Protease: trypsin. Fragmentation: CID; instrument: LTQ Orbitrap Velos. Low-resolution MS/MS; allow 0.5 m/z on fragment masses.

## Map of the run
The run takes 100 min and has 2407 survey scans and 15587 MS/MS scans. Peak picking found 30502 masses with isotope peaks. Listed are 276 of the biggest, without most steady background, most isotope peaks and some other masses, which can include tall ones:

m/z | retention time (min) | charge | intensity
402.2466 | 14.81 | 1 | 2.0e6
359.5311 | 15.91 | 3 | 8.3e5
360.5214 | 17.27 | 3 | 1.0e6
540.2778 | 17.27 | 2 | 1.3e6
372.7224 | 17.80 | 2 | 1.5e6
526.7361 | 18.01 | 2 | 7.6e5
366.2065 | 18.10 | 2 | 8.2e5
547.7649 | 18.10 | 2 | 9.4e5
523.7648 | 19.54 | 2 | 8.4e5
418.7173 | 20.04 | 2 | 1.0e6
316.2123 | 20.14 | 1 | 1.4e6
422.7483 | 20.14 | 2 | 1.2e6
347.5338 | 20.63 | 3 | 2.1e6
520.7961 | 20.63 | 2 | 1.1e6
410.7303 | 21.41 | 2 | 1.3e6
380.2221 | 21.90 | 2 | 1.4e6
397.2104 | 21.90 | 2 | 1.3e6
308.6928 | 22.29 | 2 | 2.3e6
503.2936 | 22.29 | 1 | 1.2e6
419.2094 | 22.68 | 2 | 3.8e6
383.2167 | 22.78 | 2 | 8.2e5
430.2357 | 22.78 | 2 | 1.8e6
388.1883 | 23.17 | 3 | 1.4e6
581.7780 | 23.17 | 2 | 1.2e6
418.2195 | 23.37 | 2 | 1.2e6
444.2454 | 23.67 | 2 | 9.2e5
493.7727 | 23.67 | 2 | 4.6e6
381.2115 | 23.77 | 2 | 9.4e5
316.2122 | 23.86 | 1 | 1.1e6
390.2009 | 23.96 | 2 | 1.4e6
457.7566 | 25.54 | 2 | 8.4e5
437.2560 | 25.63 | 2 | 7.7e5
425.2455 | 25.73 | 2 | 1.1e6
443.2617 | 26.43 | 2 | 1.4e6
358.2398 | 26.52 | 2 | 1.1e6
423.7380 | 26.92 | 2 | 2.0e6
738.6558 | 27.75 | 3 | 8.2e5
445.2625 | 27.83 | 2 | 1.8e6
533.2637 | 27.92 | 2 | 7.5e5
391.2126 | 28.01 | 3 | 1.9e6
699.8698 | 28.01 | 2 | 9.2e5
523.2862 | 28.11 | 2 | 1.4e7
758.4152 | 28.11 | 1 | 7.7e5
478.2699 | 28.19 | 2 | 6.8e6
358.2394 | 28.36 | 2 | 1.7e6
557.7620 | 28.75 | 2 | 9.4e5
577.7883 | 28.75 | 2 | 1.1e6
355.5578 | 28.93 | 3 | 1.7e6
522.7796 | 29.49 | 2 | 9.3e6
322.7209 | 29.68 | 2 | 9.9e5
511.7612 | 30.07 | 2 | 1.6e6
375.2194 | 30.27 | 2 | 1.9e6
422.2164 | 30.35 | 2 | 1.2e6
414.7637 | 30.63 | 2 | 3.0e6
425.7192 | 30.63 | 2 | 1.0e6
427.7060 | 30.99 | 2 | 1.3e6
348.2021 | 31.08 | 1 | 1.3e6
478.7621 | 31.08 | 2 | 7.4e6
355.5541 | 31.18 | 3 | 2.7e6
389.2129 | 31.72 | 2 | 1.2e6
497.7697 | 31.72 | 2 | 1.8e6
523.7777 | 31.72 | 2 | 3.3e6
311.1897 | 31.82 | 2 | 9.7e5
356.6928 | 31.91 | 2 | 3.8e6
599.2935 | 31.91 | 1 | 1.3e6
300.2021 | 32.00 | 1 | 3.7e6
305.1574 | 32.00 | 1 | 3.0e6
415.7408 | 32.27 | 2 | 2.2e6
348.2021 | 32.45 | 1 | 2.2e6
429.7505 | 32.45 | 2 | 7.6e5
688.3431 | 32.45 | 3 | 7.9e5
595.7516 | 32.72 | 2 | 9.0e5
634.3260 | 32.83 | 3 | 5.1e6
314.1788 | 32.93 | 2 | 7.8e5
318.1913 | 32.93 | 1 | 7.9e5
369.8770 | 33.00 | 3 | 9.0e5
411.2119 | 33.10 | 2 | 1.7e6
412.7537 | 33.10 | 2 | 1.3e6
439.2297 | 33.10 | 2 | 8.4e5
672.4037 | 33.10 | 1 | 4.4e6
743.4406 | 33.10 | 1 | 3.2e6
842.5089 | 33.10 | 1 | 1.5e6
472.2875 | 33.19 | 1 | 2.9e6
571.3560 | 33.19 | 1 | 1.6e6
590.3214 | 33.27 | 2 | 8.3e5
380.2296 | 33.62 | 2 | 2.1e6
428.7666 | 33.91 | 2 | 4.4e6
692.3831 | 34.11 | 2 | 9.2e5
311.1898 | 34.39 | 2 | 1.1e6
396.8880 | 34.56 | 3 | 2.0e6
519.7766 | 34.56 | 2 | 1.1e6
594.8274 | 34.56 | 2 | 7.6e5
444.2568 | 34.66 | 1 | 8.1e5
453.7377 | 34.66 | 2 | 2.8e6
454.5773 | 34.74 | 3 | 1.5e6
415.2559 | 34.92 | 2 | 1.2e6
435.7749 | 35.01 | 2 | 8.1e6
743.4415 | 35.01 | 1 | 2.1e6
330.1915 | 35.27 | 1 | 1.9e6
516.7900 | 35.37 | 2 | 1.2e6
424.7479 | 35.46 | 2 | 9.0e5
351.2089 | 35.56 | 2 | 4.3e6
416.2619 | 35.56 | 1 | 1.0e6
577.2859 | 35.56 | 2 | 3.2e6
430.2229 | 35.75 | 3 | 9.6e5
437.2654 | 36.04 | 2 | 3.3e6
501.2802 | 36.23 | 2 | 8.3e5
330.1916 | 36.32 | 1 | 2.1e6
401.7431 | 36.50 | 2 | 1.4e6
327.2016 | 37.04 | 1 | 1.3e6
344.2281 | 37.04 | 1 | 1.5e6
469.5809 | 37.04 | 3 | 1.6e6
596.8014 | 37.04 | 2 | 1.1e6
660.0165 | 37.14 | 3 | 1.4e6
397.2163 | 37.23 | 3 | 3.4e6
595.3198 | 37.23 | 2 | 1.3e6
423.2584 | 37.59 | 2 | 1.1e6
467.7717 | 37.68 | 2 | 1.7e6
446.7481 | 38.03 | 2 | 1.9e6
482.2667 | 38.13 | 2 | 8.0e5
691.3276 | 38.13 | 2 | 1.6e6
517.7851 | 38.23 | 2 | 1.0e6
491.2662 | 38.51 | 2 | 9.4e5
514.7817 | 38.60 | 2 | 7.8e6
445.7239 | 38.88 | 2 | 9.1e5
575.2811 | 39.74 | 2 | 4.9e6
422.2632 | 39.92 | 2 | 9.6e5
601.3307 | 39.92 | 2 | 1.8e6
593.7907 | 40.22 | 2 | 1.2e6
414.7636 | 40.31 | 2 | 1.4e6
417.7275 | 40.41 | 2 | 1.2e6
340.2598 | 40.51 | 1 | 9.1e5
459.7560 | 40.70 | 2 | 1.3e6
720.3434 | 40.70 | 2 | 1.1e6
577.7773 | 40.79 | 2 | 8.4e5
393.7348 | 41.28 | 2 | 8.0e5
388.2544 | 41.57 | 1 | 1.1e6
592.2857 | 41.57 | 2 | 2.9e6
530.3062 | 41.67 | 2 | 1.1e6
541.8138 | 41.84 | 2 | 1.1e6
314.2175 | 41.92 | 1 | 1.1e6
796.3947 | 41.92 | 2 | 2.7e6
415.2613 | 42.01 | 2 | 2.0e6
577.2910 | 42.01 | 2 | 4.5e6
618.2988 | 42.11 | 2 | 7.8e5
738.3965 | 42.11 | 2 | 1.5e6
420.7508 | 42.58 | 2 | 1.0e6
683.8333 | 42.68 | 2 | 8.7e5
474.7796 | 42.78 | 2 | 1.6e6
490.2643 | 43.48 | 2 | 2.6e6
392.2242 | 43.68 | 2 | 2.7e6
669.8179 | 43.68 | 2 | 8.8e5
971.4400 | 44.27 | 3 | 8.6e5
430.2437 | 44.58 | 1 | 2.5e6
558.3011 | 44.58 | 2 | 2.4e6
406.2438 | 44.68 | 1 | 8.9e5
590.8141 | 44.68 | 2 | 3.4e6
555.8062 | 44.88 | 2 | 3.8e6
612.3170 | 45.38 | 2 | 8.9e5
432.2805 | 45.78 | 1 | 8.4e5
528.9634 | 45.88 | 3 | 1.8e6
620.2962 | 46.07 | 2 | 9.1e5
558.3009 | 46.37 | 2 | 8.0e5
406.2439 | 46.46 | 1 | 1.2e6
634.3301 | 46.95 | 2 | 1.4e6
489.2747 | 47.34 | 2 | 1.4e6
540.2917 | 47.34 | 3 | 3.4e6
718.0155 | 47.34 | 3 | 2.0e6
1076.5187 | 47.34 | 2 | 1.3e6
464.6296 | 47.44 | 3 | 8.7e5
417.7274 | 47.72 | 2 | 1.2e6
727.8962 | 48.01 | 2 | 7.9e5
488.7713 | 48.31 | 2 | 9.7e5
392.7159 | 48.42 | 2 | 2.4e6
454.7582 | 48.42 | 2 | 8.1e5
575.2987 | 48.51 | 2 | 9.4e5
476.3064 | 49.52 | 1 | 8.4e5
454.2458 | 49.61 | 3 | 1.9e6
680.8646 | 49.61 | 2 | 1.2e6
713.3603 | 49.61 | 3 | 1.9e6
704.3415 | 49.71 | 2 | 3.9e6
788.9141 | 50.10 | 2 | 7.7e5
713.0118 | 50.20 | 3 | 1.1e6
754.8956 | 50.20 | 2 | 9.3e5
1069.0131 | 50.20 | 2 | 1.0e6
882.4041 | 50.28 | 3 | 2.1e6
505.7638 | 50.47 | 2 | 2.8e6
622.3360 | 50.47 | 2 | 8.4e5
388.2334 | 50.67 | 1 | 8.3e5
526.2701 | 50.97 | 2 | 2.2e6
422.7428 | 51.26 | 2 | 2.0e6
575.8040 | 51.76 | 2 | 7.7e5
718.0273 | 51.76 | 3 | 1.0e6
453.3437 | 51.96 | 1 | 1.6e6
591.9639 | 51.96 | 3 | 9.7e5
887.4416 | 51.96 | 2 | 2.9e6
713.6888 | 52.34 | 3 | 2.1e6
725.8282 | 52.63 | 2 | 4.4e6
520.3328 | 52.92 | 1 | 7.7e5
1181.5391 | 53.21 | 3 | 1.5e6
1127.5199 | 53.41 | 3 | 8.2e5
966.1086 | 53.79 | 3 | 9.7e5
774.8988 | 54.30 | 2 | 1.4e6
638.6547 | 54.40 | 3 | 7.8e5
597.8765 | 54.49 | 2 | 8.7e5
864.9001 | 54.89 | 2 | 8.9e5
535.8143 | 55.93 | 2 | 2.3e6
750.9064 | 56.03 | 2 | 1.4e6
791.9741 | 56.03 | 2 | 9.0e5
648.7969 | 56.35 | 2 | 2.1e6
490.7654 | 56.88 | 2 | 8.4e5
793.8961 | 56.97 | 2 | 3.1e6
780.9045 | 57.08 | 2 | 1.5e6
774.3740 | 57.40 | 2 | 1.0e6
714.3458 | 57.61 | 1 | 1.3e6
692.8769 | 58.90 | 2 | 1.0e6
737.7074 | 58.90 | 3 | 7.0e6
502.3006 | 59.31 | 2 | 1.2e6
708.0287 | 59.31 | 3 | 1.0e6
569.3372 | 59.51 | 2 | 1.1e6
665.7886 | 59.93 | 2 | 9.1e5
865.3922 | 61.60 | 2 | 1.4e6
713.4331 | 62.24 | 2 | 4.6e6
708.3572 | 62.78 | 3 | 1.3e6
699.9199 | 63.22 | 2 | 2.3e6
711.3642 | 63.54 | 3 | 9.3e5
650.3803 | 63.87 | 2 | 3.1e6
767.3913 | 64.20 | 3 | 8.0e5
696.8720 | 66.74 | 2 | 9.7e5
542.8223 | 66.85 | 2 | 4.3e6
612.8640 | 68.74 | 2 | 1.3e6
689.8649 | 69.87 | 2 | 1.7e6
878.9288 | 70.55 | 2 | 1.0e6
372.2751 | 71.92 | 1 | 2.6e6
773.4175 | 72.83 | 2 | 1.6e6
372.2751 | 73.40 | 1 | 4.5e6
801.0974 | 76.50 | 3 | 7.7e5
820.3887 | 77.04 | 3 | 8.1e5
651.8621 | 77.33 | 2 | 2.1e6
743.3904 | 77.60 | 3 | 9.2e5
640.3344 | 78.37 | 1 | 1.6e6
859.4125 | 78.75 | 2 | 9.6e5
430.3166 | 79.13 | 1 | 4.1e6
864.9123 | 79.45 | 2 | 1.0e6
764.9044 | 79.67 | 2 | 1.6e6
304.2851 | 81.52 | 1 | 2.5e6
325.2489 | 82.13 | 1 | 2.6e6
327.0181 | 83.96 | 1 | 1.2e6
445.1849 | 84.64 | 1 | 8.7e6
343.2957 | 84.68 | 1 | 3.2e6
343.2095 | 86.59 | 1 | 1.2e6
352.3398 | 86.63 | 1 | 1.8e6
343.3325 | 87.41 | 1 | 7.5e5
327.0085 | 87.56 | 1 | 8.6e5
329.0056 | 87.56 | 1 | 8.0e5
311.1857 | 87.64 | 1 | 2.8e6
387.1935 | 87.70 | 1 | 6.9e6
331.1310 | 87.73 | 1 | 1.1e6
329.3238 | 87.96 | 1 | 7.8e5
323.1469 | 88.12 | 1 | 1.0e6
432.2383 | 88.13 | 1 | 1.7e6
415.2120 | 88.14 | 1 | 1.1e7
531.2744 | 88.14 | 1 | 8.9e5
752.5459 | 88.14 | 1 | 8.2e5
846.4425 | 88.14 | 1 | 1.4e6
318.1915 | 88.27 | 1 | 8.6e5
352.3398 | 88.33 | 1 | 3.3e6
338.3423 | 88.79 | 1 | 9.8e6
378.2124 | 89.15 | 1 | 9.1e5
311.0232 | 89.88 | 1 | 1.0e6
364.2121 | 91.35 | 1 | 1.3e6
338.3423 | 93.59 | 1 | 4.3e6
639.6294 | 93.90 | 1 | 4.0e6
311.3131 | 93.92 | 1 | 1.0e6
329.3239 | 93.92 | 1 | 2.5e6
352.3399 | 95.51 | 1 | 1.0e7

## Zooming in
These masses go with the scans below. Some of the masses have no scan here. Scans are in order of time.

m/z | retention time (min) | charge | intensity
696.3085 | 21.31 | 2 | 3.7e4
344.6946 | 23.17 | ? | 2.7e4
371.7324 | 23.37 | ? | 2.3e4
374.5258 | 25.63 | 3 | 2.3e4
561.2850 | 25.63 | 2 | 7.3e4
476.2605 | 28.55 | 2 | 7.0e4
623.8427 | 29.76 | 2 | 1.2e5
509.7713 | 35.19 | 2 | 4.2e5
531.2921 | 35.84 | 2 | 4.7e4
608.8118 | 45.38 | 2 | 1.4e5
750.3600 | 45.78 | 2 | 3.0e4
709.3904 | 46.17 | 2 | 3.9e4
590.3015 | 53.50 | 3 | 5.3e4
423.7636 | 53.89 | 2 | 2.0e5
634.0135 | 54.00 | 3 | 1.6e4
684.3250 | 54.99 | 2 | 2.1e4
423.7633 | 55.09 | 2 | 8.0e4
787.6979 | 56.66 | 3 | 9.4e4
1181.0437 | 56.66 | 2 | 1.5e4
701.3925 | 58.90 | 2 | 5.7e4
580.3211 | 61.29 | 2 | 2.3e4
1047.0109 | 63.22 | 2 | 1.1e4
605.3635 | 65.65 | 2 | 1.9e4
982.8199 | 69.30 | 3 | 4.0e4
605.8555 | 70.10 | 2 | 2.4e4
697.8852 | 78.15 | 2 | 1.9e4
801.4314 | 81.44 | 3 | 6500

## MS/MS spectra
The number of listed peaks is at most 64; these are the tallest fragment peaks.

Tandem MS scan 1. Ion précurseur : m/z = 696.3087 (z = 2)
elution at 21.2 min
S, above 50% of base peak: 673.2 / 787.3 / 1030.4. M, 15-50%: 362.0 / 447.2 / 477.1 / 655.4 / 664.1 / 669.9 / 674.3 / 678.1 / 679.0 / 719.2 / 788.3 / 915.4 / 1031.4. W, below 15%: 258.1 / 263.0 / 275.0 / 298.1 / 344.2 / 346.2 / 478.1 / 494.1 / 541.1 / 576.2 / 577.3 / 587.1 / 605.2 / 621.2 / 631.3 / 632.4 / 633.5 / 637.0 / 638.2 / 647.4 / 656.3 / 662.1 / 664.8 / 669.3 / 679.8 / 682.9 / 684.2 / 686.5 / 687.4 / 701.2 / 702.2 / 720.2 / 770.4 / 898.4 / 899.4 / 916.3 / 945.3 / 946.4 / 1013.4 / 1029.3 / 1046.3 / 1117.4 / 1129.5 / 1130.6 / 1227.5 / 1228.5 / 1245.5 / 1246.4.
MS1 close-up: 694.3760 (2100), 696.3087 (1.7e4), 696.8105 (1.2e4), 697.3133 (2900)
Proposed peptides:
* M(+15.99)DVDQNPETAQK, 99%
Matched peaks: y2-NH3 = 258.1, b2 = 263.0, y2 = 275.0, b3-H2O = 344.2, y3 = 346.2, b3 = 362.0, y4 = 447.2, b4 = 477.1, b4 isotope = 478.1, y5 = 576.2, b5-H2O = 587.1, b5 = 605.2, y6 = 673.2, y6 isotope = 674.3, p-H2O++ = 687.4, b6-H2O = 701.2, b6-NH3 = 702.2, b6 = 719.2, b6 isotope = 720.2, y7-NH3 = 770.4, y7 = 787.3, y7 isotope = 788.3, y8-NH3 = 898.4, y8-NH3 isotope = 899.4, y8 = 915.4, y8 isotope = 916.3, b8 = 945.3, b8 isotope = 946.4, y9-NH3 = 1013.4, b9-NH3 = 1029.3, y9 = 1030.4, y9 isotope = 1031.4, b9 = 1046.3, b10 = 1117.4, y10 = 1129.5, y10 isotope = 1130.6, b11-NH3 = 1228.5, b11 = 1245.5, b11 isotope = 1246.4

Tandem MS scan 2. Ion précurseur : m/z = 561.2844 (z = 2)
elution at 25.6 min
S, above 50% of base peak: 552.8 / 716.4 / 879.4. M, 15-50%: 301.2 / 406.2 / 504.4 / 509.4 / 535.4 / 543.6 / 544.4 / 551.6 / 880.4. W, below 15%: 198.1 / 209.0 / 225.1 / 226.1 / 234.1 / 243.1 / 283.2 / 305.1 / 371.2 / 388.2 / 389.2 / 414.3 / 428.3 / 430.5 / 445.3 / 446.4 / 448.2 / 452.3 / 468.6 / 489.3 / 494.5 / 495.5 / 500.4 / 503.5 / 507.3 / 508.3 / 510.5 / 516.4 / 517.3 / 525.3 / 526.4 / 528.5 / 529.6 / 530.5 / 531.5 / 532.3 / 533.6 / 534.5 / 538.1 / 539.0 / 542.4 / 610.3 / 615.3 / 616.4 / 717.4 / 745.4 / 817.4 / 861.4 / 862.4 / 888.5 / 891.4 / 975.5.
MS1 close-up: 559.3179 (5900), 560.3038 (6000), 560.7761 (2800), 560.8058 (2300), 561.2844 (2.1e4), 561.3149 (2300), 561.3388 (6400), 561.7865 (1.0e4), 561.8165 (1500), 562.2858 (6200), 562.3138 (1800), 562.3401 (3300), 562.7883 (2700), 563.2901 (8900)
Proposed peptides:
* NKYTYFASK, 99%
Matched peaks: b2-H2O = 225.1, b2-NH3 = 226.1, y2 = 234.1, b2 = 243.1, y3 = 305.1, b3-H2O = 388.2, b3 = 406.2, y4 = 452.3, b4-H2O = 489.3, y8++ = 504.4, b4 = 507.3, b4 isotope = 508.3, p-H2O++ = 552.8, y5 = 615.3, y5 isotope = 616.4, y6 = 716.4, y6 isotope = 717.4, b6 = 817.4, y7-H2O = 861.4, y7 = 879.4, y7 isotope = 880.4, b7 = 888.5, b8 = 975.5

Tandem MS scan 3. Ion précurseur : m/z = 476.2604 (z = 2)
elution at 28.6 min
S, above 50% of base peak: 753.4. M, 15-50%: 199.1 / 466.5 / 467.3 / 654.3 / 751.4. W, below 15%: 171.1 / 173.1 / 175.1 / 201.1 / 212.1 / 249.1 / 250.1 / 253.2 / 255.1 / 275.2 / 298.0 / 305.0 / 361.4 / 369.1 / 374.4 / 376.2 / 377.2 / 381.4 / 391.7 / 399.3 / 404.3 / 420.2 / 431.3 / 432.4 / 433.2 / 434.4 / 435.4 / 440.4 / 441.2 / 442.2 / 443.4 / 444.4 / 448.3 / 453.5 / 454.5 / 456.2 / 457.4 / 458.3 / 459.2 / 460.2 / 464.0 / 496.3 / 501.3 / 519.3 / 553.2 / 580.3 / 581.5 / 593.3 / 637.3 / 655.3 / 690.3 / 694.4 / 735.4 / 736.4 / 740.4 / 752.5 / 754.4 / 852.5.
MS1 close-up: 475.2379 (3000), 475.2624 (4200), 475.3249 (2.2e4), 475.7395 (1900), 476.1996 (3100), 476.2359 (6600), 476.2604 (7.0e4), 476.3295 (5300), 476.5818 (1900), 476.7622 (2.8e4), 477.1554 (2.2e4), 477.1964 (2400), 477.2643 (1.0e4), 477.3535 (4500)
Proposed peptides:
* VVVTGYADK, 95%
Matched peaks: a2 = 171.1, b2 = 199.1, b4 = 399.3, b5 = 456.2, p-H2O++ = 467.3, y4 = 496.3, y5 = 553.2, y6 = 654.3, y6 isotope = 655.3, y7-H2O = 735.4, y7 = 753.4, y7 isotope = 754.4, y8 = 852.5

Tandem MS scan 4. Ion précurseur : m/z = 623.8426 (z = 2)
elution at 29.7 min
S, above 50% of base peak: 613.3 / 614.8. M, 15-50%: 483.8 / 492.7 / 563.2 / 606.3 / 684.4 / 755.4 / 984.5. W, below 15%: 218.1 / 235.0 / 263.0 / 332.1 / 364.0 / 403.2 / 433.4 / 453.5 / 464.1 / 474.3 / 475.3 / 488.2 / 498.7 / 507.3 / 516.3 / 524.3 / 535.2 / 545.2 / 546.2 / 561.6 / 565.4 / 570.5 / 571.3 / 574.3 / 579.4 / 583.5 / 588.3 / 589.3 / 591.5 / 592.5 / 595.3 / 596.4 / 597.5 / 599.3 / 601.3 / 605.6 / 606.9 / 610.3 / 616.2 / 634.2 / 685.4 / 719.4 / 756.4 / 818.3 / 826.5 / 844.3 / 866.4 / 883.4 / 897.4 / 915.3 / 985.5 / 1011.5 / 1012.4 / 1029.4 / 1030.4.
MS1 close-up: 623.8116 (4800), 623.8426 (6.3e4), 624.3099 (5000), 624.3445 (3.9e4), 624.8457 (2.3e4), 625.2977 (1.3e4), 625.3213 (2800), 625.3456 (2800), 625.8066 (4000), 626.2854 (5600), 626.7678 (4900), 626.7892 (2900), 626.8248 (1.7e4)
Proposed peptides:
* VYTQAAPLANKA, 99%
Matched peaks: y2 = 218.1, a2 = 235.0, b2 = 263.0, y3 = 332.1, b3 = 364.0, y4 = 403.2, a4 = 464.1, b4-NH3 = 475.3, y10-H2O++ = 483.8, y10++ = 492.7, y5 = 516.3, a5 = 535.2, b5-H2O = 545.2, b5 = 563.2, y6-H2O = 595.3, y6-NH3 = 596.4, a6 = 606.3, y6 = 613.3, p-H2O++ = 614.8, b6-H2O = 616.2, b6 = 634.2, y7 = 684.4, y7 isotope = 685.4, y8 = 755.4, y8 isotope = 756.4, b8-H2O = 826.5, b8 = 844.3, y9-NH3 = 866.4, y9 = 883.4, b9-H2O = 897.4, y10 = 984.5, y10 isotope = 985.5, b10-H2O = 1011.5, b10 = 1029.4, b10 isotope = 1030.4

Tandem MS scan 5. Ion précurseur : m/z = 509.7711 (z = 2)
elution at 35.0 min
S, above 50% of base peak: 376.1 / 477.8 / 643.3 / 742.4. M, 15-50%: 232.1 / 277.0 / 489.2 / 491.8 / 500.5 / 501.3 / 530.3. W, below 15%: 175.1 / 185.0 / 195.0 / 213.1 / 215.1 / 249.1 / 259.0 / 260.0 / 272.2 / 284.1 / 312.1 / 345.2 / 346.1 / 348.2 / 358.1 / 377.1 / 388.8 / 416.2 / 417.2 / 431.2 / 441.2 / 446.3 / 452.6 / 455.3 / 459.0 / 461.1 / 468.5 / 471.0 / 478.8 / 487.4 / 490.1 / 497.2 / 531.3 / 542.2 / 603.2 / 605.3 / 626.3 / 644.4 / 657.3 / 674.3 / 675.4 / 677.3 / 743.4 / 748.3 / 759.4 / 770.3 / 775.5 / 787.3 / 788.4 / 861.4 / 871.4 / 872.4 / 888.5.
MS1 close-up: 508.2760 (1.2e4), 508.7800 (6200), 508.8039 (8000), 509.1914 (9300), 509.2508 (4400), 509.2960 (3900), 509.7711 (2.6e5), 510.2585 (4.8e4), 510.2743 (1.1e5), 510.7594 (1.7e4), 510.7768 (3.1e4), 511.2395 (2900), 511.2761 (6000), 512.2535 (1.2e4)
Proposed peptides:
* M(+15.99)EVINAIGR, 99%
Matched peaks: y1 = 175.1, y2 = 232.1, a2 = 249.1, b2-H2O = 259.0, b2 = 277.0, y3 = 345.2, a3 = 348.2, b3-H2O = 358.1, b3 = 376.1, b3 isotope = 377.1, y4 = 416.2, y4 isotope = 417.2, b4 = 489.2, b4 isotope = 490.1, p-H2O++ = 500.5, y5 = 530.3, y5 isotope = 531.3, b5 = 603.2, y6 = 643.3, y6 isotope = 644.4, b6-NH3 = 657.3, b6 = 674.3, b6 isotope = 675.4, y7 = 742.4, y7 isotope = 743.4, b7-NH3 = 770.3, b7 = 787.3, b7 isotope = 788.4, y8 = 871.4, y8 isotope = 872.4

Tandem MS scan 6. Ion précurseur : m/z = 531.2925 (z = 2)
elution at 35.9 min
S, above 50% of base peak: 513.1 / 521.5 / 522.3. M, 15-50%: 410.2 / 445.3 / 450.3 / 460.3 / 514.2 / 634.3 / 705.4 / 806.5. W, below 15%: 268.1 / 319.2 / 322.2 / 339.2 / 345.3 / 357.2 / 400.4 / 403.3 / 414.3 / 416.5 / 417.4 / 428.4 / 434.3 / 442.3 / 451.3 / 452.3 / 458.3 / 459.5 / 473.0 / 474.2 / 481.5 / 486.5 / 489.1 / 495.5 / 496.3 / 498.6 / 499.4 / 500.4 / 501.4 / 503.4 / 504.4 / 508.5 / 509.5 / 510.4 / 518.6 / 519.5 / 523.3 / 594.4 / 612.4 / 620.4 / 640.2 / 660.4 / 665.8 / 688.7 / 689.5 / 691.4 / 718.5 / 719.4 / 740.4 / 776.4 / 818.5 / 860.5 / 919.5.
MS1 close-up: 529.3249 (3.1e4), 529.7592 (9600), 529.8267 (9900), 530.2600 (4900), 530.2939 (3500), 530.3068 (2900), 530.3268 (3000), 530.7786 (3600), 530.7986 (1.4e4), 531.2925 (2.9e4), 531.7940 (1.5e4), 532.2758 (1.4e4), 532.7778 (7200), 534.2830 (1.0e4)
Proposed peptides:
* ATIAALAQM(+15.99)R, 99%
Matched peaks: b3-H2O = 268.1, y2 = 322.2, b4-H2O = 339.2, b4 = 357.2, b5-H2O = 410.2, b5 = 428.4, y8++ = 445.3, y3 = 450.3, y3 isotope = 451.3, y4 = 521.5, b7-H2O = 594.4, b7 = 612.4, y5 = 634.3, y6 = 705.4, b8 = 740.4, y7 = 776.4

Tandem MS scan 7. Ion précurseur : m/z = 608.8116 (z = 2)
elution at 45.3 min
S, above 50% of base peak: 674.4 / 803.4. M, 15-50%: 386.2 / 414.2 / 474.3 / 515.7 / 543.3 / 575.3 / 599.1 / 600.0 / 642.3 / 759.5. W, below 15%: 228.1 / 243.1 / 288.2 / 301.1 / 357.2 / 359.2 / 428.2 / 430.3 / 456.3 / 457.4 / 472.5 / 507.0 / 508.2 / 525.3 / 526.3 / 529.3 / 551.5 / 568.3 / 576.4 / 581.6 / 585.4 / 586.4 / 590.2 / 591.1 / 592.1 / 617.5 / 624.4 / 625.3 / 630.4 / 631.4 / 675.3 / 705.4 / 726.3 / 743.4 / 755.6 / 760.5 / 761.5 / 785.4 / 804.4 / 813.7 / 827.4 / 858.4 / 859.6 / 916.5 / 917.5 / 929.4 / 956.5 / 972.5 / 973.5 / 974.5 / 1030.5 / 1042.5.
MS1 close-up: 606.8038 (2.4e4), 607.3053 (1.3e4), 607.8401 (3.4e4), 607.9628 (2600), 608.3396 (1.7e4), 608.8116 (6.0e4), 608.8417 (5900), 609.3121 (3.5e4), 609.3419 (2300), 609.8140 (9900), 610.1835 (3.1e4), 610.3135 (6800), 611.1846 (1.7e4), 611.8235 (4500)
Proposed peptides:
* GENIEVTDALR, 70%
* GENIEVTDAIR, 30%
Matched peaks, assuming the first: y2 = 288.2, b3 = 301.1, y3 = 359.2, a4 = 386.2, b4 = 414.2, y4-H2O = 456.3, y4 = 474.3, y9++ = 515.7, b5-H2O = 525.3, b5-NH3 = 526.3, b5 = 543.3, y5 = 575.3, y5 isotope = 576.4, b6-H2O = 624.4, b6-NH3 = 625.3, b6 = 642.3, y6 = 674.4, y6 isotope = 675.3, b7-NH3 = 726.3, b7 = 743.4, y7-H2O = 785.4, y7 = 803.4, y7 isotope = 804.4, b8 = 858.4, y8 = 916.5, y8 isotope = 917.5, b9 = 929.4, y9 = 1030.5, b10 = 1042.5

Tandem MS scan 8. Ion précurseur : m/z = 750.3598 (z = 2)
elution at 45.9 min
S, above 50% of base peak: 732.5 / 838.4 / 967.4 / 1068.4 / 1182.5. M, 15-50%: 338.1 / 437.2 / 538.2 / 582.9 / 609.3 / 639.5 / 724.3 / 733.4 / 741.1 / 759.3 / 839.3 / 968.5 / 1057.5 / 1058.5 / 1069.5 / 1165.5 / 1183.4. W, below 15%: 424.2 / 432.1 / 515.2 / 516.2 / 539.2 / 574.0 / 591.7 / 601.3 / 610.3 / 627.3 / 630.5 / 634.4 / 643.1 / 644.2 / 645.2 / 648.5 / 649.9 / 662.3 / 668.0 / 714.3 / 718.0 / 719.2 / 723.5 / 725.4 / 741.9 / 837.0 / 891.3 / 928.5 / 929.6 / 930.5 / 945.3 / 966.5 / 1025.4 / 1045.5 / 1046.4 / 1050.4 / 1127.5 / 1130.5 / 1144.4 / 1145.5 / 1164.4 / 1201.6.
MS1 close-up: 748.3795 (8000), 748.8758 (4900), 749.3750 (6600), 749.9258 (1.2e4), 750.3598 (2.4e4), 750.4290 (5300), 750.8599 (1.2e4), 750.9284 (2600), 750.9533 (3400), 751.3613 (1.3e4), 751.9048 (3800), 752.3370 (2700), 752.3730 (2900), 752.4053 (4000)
Proposed peptides:
* FGINTENDATVYR, 99%
Matched peaks: y2 = 338.1, b4 = 432.1, y3 = 437.2, b5-H2O = 515.2, b5-NH3 = 516.2, y4 = 538.2, y4 isotope = 539.2, y10++ = 591.7, y5 = 609.3, y5 isotope = 610.3, b6-H2O = 644.2, y11++ = 648.5, b6 = 662.3, y6 = 724.3, y6 isotope = 725.4, p-H2O++ = 741.1, b7-NH3 = 759.3, y7 = 838.4, y7 isotope = 839.3, b8 = 891.3, b9-NH3 = 945.3, y8 = 967.4, y8 isotope = 968.5, b10-H2O = 1045.5, b10-NH3 = 1046.4, y9-H2O = 1050.4, y9 = 1068.4, y9 isotope = 1069.5, b11-H2O = 1144.4, y10-NH3 = 1165.5, y10 = 1182.5, y10 isotope = 1183.4

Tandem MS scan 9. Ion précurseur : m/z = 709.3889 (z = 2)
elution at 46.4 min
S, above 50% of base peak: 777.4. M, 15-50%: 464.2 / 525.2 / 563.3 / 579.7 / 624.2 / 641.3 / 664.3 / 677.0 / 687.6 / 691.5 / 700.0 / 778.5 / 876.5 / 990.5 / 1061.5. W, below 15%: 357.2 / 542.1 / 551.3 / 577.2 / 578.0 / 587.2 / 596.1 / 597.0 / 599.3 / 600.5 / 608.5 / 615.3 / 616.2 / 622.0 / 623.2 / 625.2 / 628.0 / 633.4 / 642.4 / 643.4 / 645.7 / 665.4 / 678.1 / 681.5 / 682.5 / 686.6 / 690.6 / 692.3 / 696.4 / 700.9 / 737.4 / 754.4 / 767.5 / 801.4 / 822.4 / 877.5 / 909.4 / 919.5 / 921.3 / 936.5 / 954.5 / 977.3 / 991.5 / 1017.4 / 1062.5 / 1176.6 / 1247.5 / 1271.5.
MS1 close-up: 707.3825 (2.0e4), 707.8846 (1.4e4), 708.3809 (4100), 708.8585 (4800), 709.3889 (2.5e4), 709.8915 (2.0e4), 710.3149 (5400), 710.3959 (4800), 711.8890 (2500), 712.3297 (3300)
Proposed peptides:
* VAADANVITVM(+15.99)VAK, 99%
Matched peaks: b4 = 357.2, y4 = 464.2, b6-NH3 = 525.2, b6 = 542.1, y5 = 563.3, y12-H2O++ = 615.3, b7-H2O = 623.2, y12++ or b7-NH3 = 624.2, b7 = 641.3, b7 isotope = 642.4, y6 = 664.3, y6 isotope = 665.4, p-H2O++ = 700.0, b8-NH3 = 737.4, b8 = 754.4, y7 = 777.4, y7 isotope = 778.5, y8 = 876.5, y8 isotope = 877.5, b10-H2O = 936.5, b10 = 954.5, y9 = 990.5, y9 isotope = 991.5, y10 = 1061.5, y10 isotope = 1062.5, y11 = 1176.6, y12 = 1247.5, b13 = 1271.5

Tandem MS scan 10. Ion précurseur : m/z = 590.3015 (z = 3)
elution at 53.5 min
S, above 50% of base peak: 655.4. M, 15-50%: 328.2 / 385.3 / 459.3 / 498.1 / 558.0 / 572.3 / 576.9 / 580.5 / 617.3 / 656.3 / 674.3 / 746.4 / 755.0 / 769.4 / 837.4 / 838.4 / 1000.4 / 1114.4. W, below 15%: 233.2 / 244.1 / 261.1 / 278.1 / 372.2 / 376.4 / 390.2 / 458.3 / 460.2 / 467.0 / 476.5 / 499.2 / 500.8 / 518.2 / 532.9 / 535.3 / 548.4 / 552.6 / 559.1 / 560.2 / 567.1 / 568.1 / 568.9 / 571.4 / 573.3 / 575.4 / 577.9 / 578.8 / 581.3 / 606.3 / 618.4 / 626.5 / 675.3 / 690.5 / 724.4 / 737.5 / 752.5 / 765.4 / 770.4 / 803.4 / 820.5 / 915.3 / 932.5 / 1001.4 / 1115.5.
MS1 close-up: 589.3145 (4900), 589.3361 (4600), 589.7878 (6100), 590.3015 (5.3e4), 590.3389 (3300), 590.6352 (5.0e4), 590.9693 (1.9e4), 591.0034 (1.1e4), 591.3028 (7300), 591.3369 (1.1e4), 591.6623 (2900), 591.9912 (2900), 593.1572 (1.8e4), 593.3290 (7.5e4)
Proposed peptides:
* FIEQVGYYNPVSQPK, 99%
Matched peaks: a2 = 233.2, y2 = 244.1, b2 = 261.1, y6++ = 328.2, y7++ = 385.3, b3 = 390.2, y4 = 459.3, y4 isotope = 460.2, y8++ = 467.0, b8++ = 500.8, b4 = 518.2, y9++ = 548.4, b9++ = 558.0, y10++ = 576.9, b10++ = 606.3, b5 = 617.3, b5 isotope = 618.4, y11++ = 626.5, y6 = 655.4, b6 = 674.3, b6 isotope = 675.3, y13++ = 755.0, y7 = 769.4, y7 isotope = 770.4, b7 = 837.4, b7 isotope = 838.4, y8 = 932.5, b8 = 1000.4, b8 isotope = 1001.4, b9 = 1114.4, b9 isotope = 1115.5

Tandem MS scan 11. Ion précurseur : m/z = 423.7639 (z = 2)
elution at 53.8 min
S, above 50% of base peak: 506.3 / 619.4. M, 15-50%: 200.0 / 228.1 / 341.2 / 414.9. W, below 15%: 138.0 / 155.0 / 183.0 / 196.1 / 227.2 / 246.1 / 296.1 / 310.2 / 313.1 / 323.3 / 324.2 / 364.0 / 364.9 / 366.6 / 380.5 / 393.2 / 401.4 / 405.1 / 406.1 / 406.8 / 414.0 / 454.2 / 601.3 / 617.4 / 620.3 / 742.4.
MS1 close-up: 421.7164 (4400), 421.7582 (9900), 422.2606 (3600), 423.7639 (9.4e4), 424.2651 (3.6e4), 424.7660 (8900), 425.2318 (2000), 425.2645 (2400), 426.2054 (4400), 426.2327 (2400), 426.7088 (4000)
Proposed peptides:
* NLIIFAR, 50%
* NLILFAR, 50%
Matched peaks, assuming the first: a2 = 200.0, b2 = 228.1, y2 = 246.1, a3 = 313.1, b3-NH3 = 324.2, b3 = 341.2, y6++ = 366.6, y3 = 393.2, p-H2O++ = 414.9, b4 = 454.2, y4 = 506.3, y5 = 619.4, y5 isotope = 620.3

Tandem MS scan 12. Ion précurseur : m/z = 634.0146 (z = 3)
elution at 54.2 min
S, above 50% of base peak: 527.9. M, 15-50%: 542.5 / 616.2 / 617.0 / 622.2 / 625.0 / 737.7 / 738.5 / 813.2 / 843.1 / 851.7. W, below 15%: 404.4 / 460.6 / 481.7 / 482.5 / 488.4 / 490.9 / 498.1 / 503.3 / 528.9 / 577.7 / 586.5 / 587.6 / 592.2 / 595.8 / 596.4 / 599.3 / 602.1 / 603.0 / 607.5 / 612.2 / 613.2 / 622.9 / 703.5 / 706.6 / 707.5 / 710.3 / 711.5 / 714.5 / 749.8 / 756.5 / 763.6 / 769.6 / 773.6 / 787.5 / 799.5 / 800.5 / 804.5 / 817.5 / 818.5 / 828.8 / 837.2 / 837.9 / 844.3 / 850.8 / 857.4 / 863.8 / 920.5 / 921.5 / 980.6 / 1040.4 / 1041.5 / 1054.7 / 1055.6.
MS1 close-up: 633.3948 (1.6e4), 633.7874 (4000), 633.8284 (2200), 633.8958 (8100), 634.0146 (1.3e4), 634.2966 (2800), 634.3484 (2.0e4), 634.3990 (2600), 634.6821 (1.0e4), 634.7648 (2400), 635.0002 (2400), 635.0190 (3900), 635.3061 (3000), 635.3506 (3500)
Proposed peptides:
* REVLPDPLYNSQLVTR, 99%
Matched peaks: b7++ = 404.4, y4 = 488.4, y8++ = 490.9, b9++ = 542.5, y10++ = 595.8, y5 = 616.2, y6 = 703.5, b6 = 710.3, b6 isotope = 711.5, b13++ = 763.6, b14++ = 813.2, y7 = 817.5, y7 isotope = 818.5, b15++ or y15-H2O++ = 863.8, b8 = 920.5, b8 isotope = 921.5, y8 = 980.6

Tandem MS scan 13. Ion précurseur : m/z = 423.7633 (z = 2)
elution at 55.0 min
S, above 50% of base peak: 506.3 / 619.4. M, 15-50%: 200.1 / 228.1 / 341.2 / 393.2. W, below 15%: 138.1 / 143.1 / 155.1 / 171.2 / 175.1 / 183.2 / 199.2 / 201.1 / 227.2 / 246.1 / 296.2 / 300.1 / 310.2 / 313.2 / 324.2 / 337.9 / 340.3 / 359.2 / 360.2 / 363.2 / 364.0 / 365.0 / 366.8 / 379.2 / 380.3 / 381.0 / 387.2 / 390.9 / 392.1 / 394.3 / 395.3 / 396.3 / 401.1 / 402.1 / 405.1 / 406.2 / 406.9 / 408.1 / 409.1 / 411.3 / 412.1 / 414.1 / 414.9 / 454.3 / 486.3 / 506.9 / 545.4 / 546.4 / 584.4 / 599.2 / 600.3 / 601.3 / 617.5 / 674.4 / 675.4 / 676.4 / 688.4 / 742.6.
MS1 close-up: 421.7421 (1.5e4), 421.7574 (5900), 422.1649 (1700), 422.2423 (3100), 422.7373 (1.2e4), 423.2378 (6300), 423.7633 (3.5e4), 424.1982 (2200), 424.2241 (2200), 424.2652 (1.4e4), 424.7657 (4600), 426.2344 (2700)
Proposed peptides:
* NLIIFAR, 50%
* NLILFAR, 50%
Matched peaks, assuming the first: a2 = 200.1, b2 = 228.1, y2 = 246.1, a3 = 313.2, b3-NH3 = 324.2, b3 = 341.2, y6++ = 366.8, y3 = 393.2, y3 isotope = 394.3, p-H2O++ = 414.9, b4 = 454.3, y4 = 506.3, b5 = 601.3, y5 = 619.4

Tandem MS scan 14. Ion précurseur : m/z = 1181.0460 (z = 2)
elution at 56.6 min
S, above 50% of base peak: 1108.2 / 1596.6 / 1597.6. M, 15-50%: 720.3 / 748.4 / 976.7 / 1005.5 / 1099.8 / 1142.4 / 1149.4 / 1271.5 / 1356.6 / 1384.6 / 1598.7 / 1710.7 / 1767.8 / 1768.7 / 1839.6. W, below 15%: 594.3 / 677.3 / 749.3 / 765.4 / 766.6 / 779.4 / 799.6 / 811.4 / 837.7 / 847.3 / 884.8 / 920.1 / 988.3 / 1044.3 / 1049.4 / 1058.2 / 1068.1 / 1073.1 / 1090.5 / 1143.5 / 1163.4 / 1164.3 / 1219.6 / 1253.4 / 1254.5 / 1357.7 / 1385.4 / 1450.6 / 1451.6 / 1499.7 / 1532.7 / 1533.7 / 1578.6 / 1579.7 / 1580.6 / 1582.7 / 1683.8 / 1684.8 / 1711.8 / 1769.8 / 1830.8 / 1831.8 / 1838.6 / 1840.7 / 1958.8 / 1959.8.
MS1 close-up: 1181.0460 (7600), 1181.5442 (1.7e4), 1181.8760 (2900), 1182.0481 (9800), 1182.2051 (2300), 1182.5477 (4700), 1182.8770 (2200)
Proposed peptides:
* VFYLAGNPDIEHPETM(+15.99)QQQQ, 99%
Matched peaks: b5 = 594.3, b7-NH3 = 748.4, b7-NH3 isotope = 749.3, b7 = 765.4, y6 = 779.4, y16++ = 920.1, y17++ = 976.7, y8-NH3 = 988.3, y8 = 1005.5, b18++ = 1044.3, y18++ = 1058.2, b10 = 1090.5, b19++ = 1108.2, y9 = 1142.4, y9 isotope = 1143.5, b11 = 1219.6, y10 = 1271.5, b12 = 1356.6, b12 isotope = 1357.7, y11 = 1384.6, y11 isotope = 1385.4, y12 = 1499.7, y13-H2O = 1578.6, y13-NH3 = 1579.7, y13-NH3 isotope = 1580.6, b14 = 1582.7, y13 = 1596.6, y13 isotope = 1597.6, b15 = 1683.8, b15 isotope = 1684.8, y14 = 1710.7, y14 isotope = 1711.8, y15 = 1767.8, y15 isotope = 1768.7, b16 = 1830.8, b16 isotope = 1831.8, y16 = 1838.6, b17 = 1958.8, b17 isotope = 1959.8

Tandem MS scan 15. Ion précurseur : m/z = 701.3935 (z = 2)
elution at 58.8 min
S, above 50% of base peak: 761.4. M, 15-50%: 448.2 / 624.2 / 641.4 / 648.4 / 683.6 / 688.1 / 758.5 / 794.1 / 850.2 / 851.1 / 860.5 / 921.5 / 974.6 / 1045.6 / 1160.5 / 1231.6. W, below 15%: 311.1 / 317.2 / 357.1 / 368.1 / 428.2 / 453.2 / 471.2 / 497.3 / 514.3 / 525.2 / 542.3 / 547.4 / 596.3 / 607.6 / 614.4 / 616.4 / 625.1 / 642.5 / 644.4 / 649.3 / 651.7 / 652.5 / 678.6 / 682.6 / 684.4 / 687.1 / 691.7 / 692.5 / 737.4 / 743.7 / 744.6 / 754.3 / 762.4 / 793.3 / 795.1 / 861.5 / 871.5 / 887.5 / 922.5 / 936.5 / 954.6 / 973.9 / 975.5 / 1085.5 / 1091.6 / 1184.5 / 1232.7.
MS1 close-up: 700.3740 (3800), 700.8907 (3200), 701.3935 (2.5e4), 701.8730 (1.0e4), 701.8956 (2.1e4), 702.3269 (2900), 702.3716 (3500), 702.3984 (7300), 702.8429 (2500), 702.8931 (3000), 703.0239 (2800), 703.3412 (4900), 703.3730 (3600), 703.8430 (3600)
Compared with scan 9, this peptide measures about 15.99 Da lighter. Shared peaks include scan 9's b4, b6, b7, b8 and b10. Moved by the same mass: that scan's y4 to 448.2, y5 to 547.4, y6 to 648.4, y7 to 761.4, y8 to 860.5.
Proposed peptides:
* VAADANVITVMVAK, 99%
Matched peaks: y3 = 317.2, b4 = 357.1, b5 = 428.2, y4 = 448.2, b6-NH3 = 525.2, b6 = 542.3, y5 = 547.4, y12++ = 616.4, b7 = 641.4, b7 isotope = 642.5, y6 = 648.4, y6 isotope = 649.3, p-H2O++ = 692.5, b8-NH3 = 737.4, b8 = 754.3, y7 = 761.4, y7 isotope = 762.4, y8 = 860.5, y8 isotope = 861.5, b10-H2O = 936.5, b10 = 954.6, y9 = 974.6, y9 isotope = 975.5, y10 = 1045.6, b11 = 1085.5, y11 = 1160.5, b12 = 1184.5, y12 = 1231.6, y12 isotope = 1232.7

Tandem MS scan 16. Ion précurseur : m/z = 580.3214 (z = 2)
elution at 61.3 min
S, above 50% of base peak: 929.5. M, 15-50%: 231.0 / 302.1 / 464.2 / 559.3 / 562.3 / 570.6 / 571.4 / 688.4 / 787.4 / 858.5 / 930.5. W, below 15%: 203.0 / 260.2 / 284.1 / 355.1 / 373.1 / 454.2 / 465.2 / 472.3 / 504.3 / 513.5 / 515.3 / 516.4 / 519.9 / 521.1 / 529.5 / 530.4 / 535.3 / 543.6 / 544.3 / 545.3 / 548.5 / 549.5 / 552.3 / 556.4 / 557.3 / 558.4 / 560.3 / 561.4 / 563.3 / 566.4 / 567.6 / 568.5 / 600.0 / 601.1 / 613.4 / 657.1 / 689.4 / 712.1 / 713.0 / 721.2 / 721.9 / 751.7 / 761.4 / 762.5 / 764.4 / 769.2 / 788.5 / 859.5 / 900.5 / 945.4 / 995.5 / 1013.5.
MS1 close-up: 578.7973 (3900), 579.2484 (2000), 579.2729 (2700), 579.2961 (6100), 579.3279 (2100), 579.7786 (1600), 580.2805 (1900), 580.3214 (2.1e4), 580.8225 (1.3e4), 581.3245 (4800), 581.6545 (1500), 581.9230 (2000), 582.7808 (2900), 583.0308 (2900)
Proposed peptides:
* TEAAVEWILK, 99%
Matched peaks: a2 = 203.0, b2 = 231.0, y2 = 260.2, b3-H2O = 284.1, b3 = 302.1, b4-H2O = 355.1, b4 = 373.1, b5-H2O = 454.2, b5 = 472.3, y4 = 559.3, y4 isotope = 560.3, p-H2O++ = 571.4, y5 = 688.4, y5 isotope = 689.4, b7-H2O = 769.2, y6 = 787.4, y6 isotope = 788.5, y7 = 858.5, y7 isotope = 859.5, b8 = 900.5, y8 = 929.5, y8 isotope = 930.5, b9-H2O = 995.5, b9 = 1013.5

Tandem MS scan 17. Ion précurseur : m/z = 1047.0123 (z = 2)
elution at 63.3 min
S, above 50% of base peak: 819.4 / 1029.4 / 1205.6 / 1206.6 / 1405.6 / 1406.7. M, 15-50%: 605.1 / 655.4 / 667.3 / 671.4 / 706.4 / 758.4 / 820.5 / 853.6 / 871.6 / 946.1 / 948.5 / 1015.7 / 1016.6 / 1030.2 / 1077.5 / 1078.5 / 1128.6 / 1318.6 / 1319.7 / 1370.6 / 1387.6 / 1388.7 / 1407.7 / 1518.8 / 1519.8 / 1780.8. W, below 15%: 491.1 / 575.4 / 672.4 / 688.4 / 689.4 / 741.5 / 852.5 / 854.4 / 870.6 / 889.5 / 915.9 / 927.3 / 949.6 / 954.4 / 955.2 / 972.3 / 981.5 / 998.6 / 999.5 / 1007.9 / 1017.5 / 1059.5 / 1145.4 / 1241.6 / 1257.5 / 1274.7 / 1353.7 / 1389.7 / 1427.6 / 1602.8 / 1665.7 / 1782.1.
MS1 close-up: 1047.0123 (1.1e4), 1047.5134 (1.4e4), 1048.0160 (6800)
Proposed peptides:
* ANQNFLSLQEELTNTENK, 99%
Matched peaks: y4 = 491.1, b5 = 575.4, b6-NH3 = 671.4, b6 = 688.4, y6 = 706.4, b7-NH3 = 758.4, y7 = 819.4, y7 isotope = 820.5, b8-NH3 = 871.6, y8 = 948.5, y8 isotope = 949.6, b9-H2O = 998.6, b9 = 1016.6, b9 isotope = 1017.5, y9-H2O = 1059.5, y9 = 1077.5, y9 isotope = 1078.5, b10-NH3 = 1128.6, y10 = 1205.6, y10 isotope = 1206.6, b11-NH3 = 1257.5, b11 = 1274.7, y11 = 1318.6, y11 isotope = 1319.7, b12-NH3 = 1370.6, b12 or y12-H2O = 1387.6, y12 = 1405.6, y12 isotope = 1406.7, y13 = 1518.8, y13 isotope = 1519.8, b14 = 1602.8, y14 = 1665.7

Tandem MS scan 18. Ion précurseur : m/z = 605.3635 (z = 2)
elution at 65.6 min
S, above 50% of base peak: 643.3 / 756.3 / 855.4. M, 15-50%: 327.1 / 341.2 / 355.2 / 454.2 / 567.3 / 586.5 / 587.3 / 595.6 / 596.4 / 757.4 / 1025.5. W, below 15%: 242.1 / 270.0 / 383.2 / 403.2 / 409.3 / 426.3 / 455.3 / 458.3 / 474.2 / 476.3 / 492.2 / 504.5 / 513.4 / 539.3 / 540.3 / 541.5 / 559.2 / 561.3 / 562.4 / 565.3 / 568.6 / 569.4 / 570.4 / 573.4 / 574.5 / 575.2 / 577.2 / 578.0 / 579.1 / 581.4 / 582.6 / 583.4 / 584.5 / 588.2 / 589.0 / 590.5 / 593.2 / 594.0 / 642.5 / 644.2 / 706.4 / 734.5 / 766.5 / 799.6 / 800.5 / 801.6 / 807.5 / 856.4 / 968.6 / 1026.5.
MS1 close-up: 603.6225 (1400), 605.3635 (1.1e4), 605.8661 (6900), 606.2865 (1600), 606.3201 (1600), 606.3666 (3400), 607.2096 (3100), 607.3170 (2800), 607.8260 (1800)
Proposed peptides:
* AIGLVLPNLN(+0.98)GK, 45%
* AIGLVVPELNGK, 35%
* AIGLVLPN(+0.98)LNGK, 20%
Matched peaks, assuming the first: b3 = 242.1, a4 = 327.1, b4 = 355.2, a5 = 426.3, b5 = 454.2, b5 isotope = 455.3, y10++ = 513.4, a6 = 539.3, b6 = 567.3, p-H2O++ = 596.4, y6 = 643.3, y6 isotope = 644.2, y7 = 756.3, y7 isotope = 757.4, y8 = 855.4, y8 isotope = 856.4, y9 = 968.6, y10 = 1025.5, y10 isotope = 1026.5

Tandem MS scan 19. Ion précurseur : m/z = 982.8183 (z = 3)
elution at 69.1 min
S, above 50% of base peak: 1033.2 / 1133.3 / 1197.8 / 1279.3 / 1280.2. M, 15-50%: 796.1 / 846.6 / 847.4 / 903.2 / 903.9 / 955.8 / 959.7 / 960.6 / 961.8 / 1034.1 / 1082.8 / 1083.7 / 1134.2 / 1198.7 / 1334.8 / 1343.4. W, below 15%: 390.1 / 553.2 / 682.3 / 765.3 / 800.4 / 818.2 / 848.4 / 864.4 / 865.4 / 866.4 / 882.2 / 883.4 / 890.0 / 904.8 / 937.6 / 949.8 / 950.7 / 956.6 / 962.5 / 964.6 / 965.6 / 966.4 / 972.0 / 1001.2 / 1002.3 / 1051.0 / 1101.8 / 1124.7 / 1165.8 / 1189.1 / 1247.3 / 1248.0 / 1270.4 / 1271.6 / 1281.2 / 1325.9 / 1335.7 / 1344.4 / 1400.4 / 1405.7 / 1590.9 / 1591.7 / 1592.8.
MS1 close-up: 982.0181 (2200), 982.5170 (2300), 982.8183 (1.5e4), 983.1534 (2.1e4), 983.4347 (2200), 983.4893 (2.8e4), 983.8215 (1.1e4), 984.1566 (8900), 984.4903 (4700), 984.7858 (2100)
Proposed peptides:
* M(+15.99)NQYETVFILTPVLSDEQM(+15.99)KETVAK, 99%
Matched peaks: b3 = 390.1, b4 = 553.2, b5 = 682.3, b6-H2O = 765.3, y14++ = 796.1, y15++ = 846.6, b7-H2O = 864.4, b7 = 882.2, y16++ = 903.2, y8 or y17-H2O++ = 950.7, y17++ = 959.7, y18++ = 1033.2, y19++ = 1082.8, y20++ = 1133.3, y21-NH3++ or y21-H2O++ = 1189.1, y21++ = 1197.8, y22-H2O++ = 1270.4, y22++ = 1279.3, y23++ = 1343.4, y24++ = 1400.4, y14 = 1590.9, y14 isotope = 1591.7

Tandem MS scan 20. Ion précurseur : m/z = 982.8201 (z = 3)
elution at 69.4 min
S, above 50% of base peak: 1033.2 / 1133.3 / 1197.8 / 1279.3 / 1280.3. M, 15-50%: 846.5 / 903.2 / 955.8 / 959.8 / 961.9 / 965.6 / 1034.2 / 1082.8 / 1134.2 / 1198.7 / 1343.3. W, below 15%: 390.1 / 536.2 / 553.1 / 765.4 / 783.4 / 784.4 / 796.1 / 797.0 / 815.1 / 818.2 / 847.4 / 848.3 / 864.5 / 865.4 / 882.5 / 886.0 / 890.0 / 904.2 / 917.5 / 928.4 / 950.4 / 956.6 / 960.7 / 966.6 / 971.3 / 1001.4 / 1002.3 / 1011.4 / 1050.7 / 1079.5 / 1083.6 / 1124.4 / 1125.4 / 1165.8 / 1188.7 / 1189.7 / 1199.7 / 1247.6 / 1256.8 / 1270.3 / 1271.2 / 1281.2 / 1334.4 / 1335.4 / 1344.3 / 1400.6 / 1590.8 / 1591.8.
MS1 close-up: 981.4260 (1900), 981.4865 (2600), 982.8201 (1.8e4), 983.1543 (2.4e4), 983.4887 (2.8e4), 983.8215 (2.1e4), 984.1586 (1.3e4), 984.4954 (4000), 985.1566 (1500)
The same precursor as scan 19 and at about the same time. Shared peaks include scan 19's y16++, y17++, y18++, y19++, y20++, y21++, y22++ and y23++.
Proposed peptides:
* M(+15.99)NQYETVFILTPVLSDEQM(+15.99)KETVAK, 99%
Matched peaks: b3 = 390.1, b4-NH3 = 536.2, b4 = 553.1, b6-H2O = 765.4, b6 = 783.4, y14++ = 796.1, y15++ = 846.5, b7-H2O = 864.5, b7 = 882.5, y16++ = 903.2, y8 = 950.4, y17++ = 959.8, a8 = 1001.4, b8-H2O = 1011.4, y18++ = 1033.2, y9 = 1079.5, y19++ = 1082.8, b9-H2O or y20-H2O++ = 1124.4, y20++ = 1133.3, y21-H2O++ = 1188.7, y21++ = 1197.8, y22-H2O++ = 1270.3, y22++ = 1279.3, y23-H2O++ = 1334.4, y23++ = 1343.3, y14 = 1590.8, y14 isotope = 1591.8

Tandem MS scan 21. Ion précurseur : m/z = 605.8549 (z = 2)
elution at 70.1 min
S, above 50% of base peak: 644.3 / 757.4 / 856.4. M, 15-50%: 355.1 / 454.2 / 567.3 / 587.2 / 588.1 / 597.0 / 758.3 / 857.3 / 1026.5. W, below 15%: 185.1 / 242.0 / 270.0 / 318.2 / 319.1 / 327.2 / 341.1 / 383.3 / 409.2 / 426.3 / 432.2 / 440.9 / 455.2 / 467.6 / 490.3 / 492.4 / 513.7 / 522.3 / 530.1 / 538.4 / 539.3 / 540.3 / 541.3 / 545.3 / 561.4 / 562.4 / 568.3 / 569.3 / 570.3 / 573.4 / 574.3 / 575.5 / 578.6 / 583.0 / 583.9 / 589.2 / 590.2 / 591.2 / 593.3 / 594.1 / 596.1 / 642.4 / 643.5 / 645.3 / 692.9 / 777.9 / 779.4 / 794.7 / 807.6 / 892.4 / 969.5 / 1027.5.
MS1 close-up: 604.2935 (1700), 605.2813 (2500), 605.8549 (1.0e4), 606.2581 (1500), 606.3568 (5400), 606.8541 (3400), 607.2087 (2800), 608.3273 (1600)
Proposed peptides:
* AIGLVLPN(+0.98)LN(+0.98)GK, 98%
Matched peaks: b2 = 185.1, b3 = 242.0, a4 = 327.2, b4 = 355.1, a5 = 426.3, y4 = 432.2, b5 = 454.2, b5 isotope = 455.2, y10++ = 513.7, y5-NH3 = 530.1, a6 = 539.3, b6 = 567.3, b6 isotope = 568.3, y11++ = 570.3, p-H2O++ = 597.0, y6 = 644.3, y6 isotope = 645.3, y7 = 757.4, y7 isotope = 758.3, b8 = 779.4, y8 = 856.4, y8 isotope = 857.3, b9 = 892.4, y9 = 969.5, y10 = 1026.5, y10 isotope = 1027.5

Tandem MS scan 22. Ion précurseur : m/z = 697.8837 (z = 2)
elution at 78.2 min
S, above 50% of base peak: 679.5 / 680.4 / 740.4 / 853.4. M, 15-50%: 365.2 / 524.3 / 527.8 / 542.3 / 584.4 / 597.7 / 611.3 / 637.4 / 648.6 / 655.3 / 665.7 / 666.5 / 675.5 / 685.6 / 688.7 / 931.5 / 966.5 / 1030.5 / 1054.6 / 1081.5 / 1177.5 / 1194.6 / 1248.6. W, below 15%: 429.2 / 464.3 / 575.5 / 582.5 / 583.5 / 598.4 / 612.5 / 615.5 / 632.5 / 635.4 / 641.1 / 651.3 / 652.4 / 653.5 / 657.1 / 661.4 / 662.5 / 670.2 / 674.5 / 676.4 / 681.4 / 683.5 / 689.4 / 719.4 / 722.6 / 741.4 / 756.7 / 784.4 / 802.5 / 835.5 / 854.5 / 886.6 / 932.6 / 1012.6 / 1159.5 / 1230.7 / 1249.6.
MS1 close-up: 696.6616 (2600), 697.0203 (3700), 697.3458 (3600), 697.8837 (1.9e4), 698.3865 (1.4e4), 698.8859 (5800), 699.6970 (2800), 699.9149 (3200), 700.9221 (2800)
Proposed peptides:
* VTIDLLEM(+15.99)VFAK, 98%
Matched peaks: y3 = 365.2, b4 = 429.2, y4 = 464.3, b5-H2O = 524.3, b5 = 542.3, y10++ = 597.7, y5 = 611.3, y5 isotope = 612.5, b6-H2O = 637.4, y11++ = 648.6, b6 = 655.3, p-H2O++ = 688.7, y6 = 740.4, y6 isotope = 741.4, b7 = 784.4, y7 = 853.4, y7 isotope = 854.5, b8 = 931.5, b8 isotope = 932.6, y8 = 966.5, b9-H2O = 1012.6, b9 = 1030.5, y9 = 1081.5, b10-H2O = 1159.5, b10 = 1177.5, y10 = 1194.6, b11-H2O = 1230.7, b11 = 1248.6, b11 isotope = 1249.6

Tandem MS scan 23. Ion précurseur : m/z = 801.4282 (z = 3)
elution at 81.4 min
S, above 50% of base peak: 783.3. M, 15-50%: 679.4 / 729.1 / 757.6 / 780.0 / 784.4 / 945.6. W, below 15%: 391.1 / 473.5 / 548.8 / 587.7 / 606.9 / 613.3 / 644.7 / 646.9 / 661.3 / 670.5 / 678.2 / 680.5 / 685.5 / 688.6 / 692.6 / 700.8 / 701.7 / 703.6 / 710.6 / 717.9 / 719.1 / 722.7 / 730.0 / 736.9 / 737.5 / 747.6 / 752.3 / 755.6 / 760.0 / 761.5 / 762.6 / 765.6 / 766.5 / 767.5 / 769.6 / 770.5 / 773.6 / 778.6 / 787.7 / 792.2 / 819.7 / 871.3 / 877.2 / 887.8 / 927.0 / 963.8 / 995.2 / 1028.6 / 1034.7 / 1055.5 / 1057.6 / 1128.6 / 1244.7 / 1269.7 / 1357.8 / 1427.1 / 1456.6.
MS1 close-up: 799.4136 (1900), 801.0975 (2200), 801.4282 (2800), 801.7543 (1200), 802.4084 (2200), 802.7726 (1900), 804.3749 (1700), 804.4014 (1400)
Proposed peptides:
* VFDGELQEGGVLIVPQNFAVAAK with an M+1 precursor, 30%
* another sequence or form, 70%
Matched peaks: a4 = 391.1, y9++ = 473.5, b6 = 661.3, b13-H2O++ = 670.5, b13++ = 679.4, y13++ = 685.5, b14++ = 729.1, a7 = 761.5, y17++ = 871.3, y9 = 945.6, b12 = 1244.7, b13 = 1357.8, b14 = 1456.6

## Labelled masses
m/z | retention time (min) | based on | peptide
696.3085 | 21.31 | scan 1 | M(+15.99)DVDQNPETAQK
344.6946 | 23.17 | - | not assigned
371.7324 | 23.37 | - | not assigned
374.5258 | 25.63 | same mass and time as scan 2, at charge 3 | NKYTYFASK
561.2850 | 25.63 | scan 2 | NKYTYFASK
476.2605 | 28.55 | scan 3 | VVVTGYADK
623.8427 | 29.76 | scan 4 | VYTQAAPLANKA
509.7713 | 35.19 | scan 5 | M(+15.99)EVINAIGR
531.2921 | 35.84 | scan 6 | ATIAALAQM(+15.99)R
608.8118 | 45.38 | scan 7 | GENIEVTDALR (I or L uncertain)
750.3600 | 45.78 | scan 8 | FGINTENDATVYR
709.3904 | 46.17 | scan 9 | VAADANVITVM(+15.99)VAK
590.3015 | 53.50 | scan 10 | FIEQVGYYNPVSQPK
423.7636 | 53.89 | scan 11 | NLIIFAR (I or L uncertain)
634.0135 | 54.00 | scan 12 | REVLPDPLYNSQLVTR
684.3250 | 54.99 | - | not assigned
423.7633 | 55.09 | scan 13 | NLIIFAR (I or L uncertain)
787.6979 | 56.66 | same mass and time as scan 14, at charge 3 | VFYLAGNPDIEHPETM(+15.99)QQQQ
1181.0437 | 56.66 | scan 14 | VFYLAGNPDIEHPETM(+15.99)QQQQ
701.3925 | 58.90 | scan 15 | VAADANVITVMVAK
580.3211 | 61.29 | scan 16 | TEAAVEWILK
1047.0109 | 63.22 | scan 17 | ANQNFLSLQEELTNTENK
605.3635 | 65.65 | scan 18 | AIGLVLPNLN(+0.98)GK (only a guess)
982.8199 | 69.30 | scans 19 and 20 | M(+15.99)NQYETVFILTPVLSDEQM(+15.99)KETVAK
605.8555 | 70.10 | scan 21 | AIGLVLPN(+0.98)LN(+0.98)GK
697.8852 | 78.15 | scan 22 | VTIDLLEM(+15.99)VFAK
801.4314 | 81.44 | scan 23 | VFDGELQEGGVLIVPQNFAVAAK with an M+1 precursor (only a guess)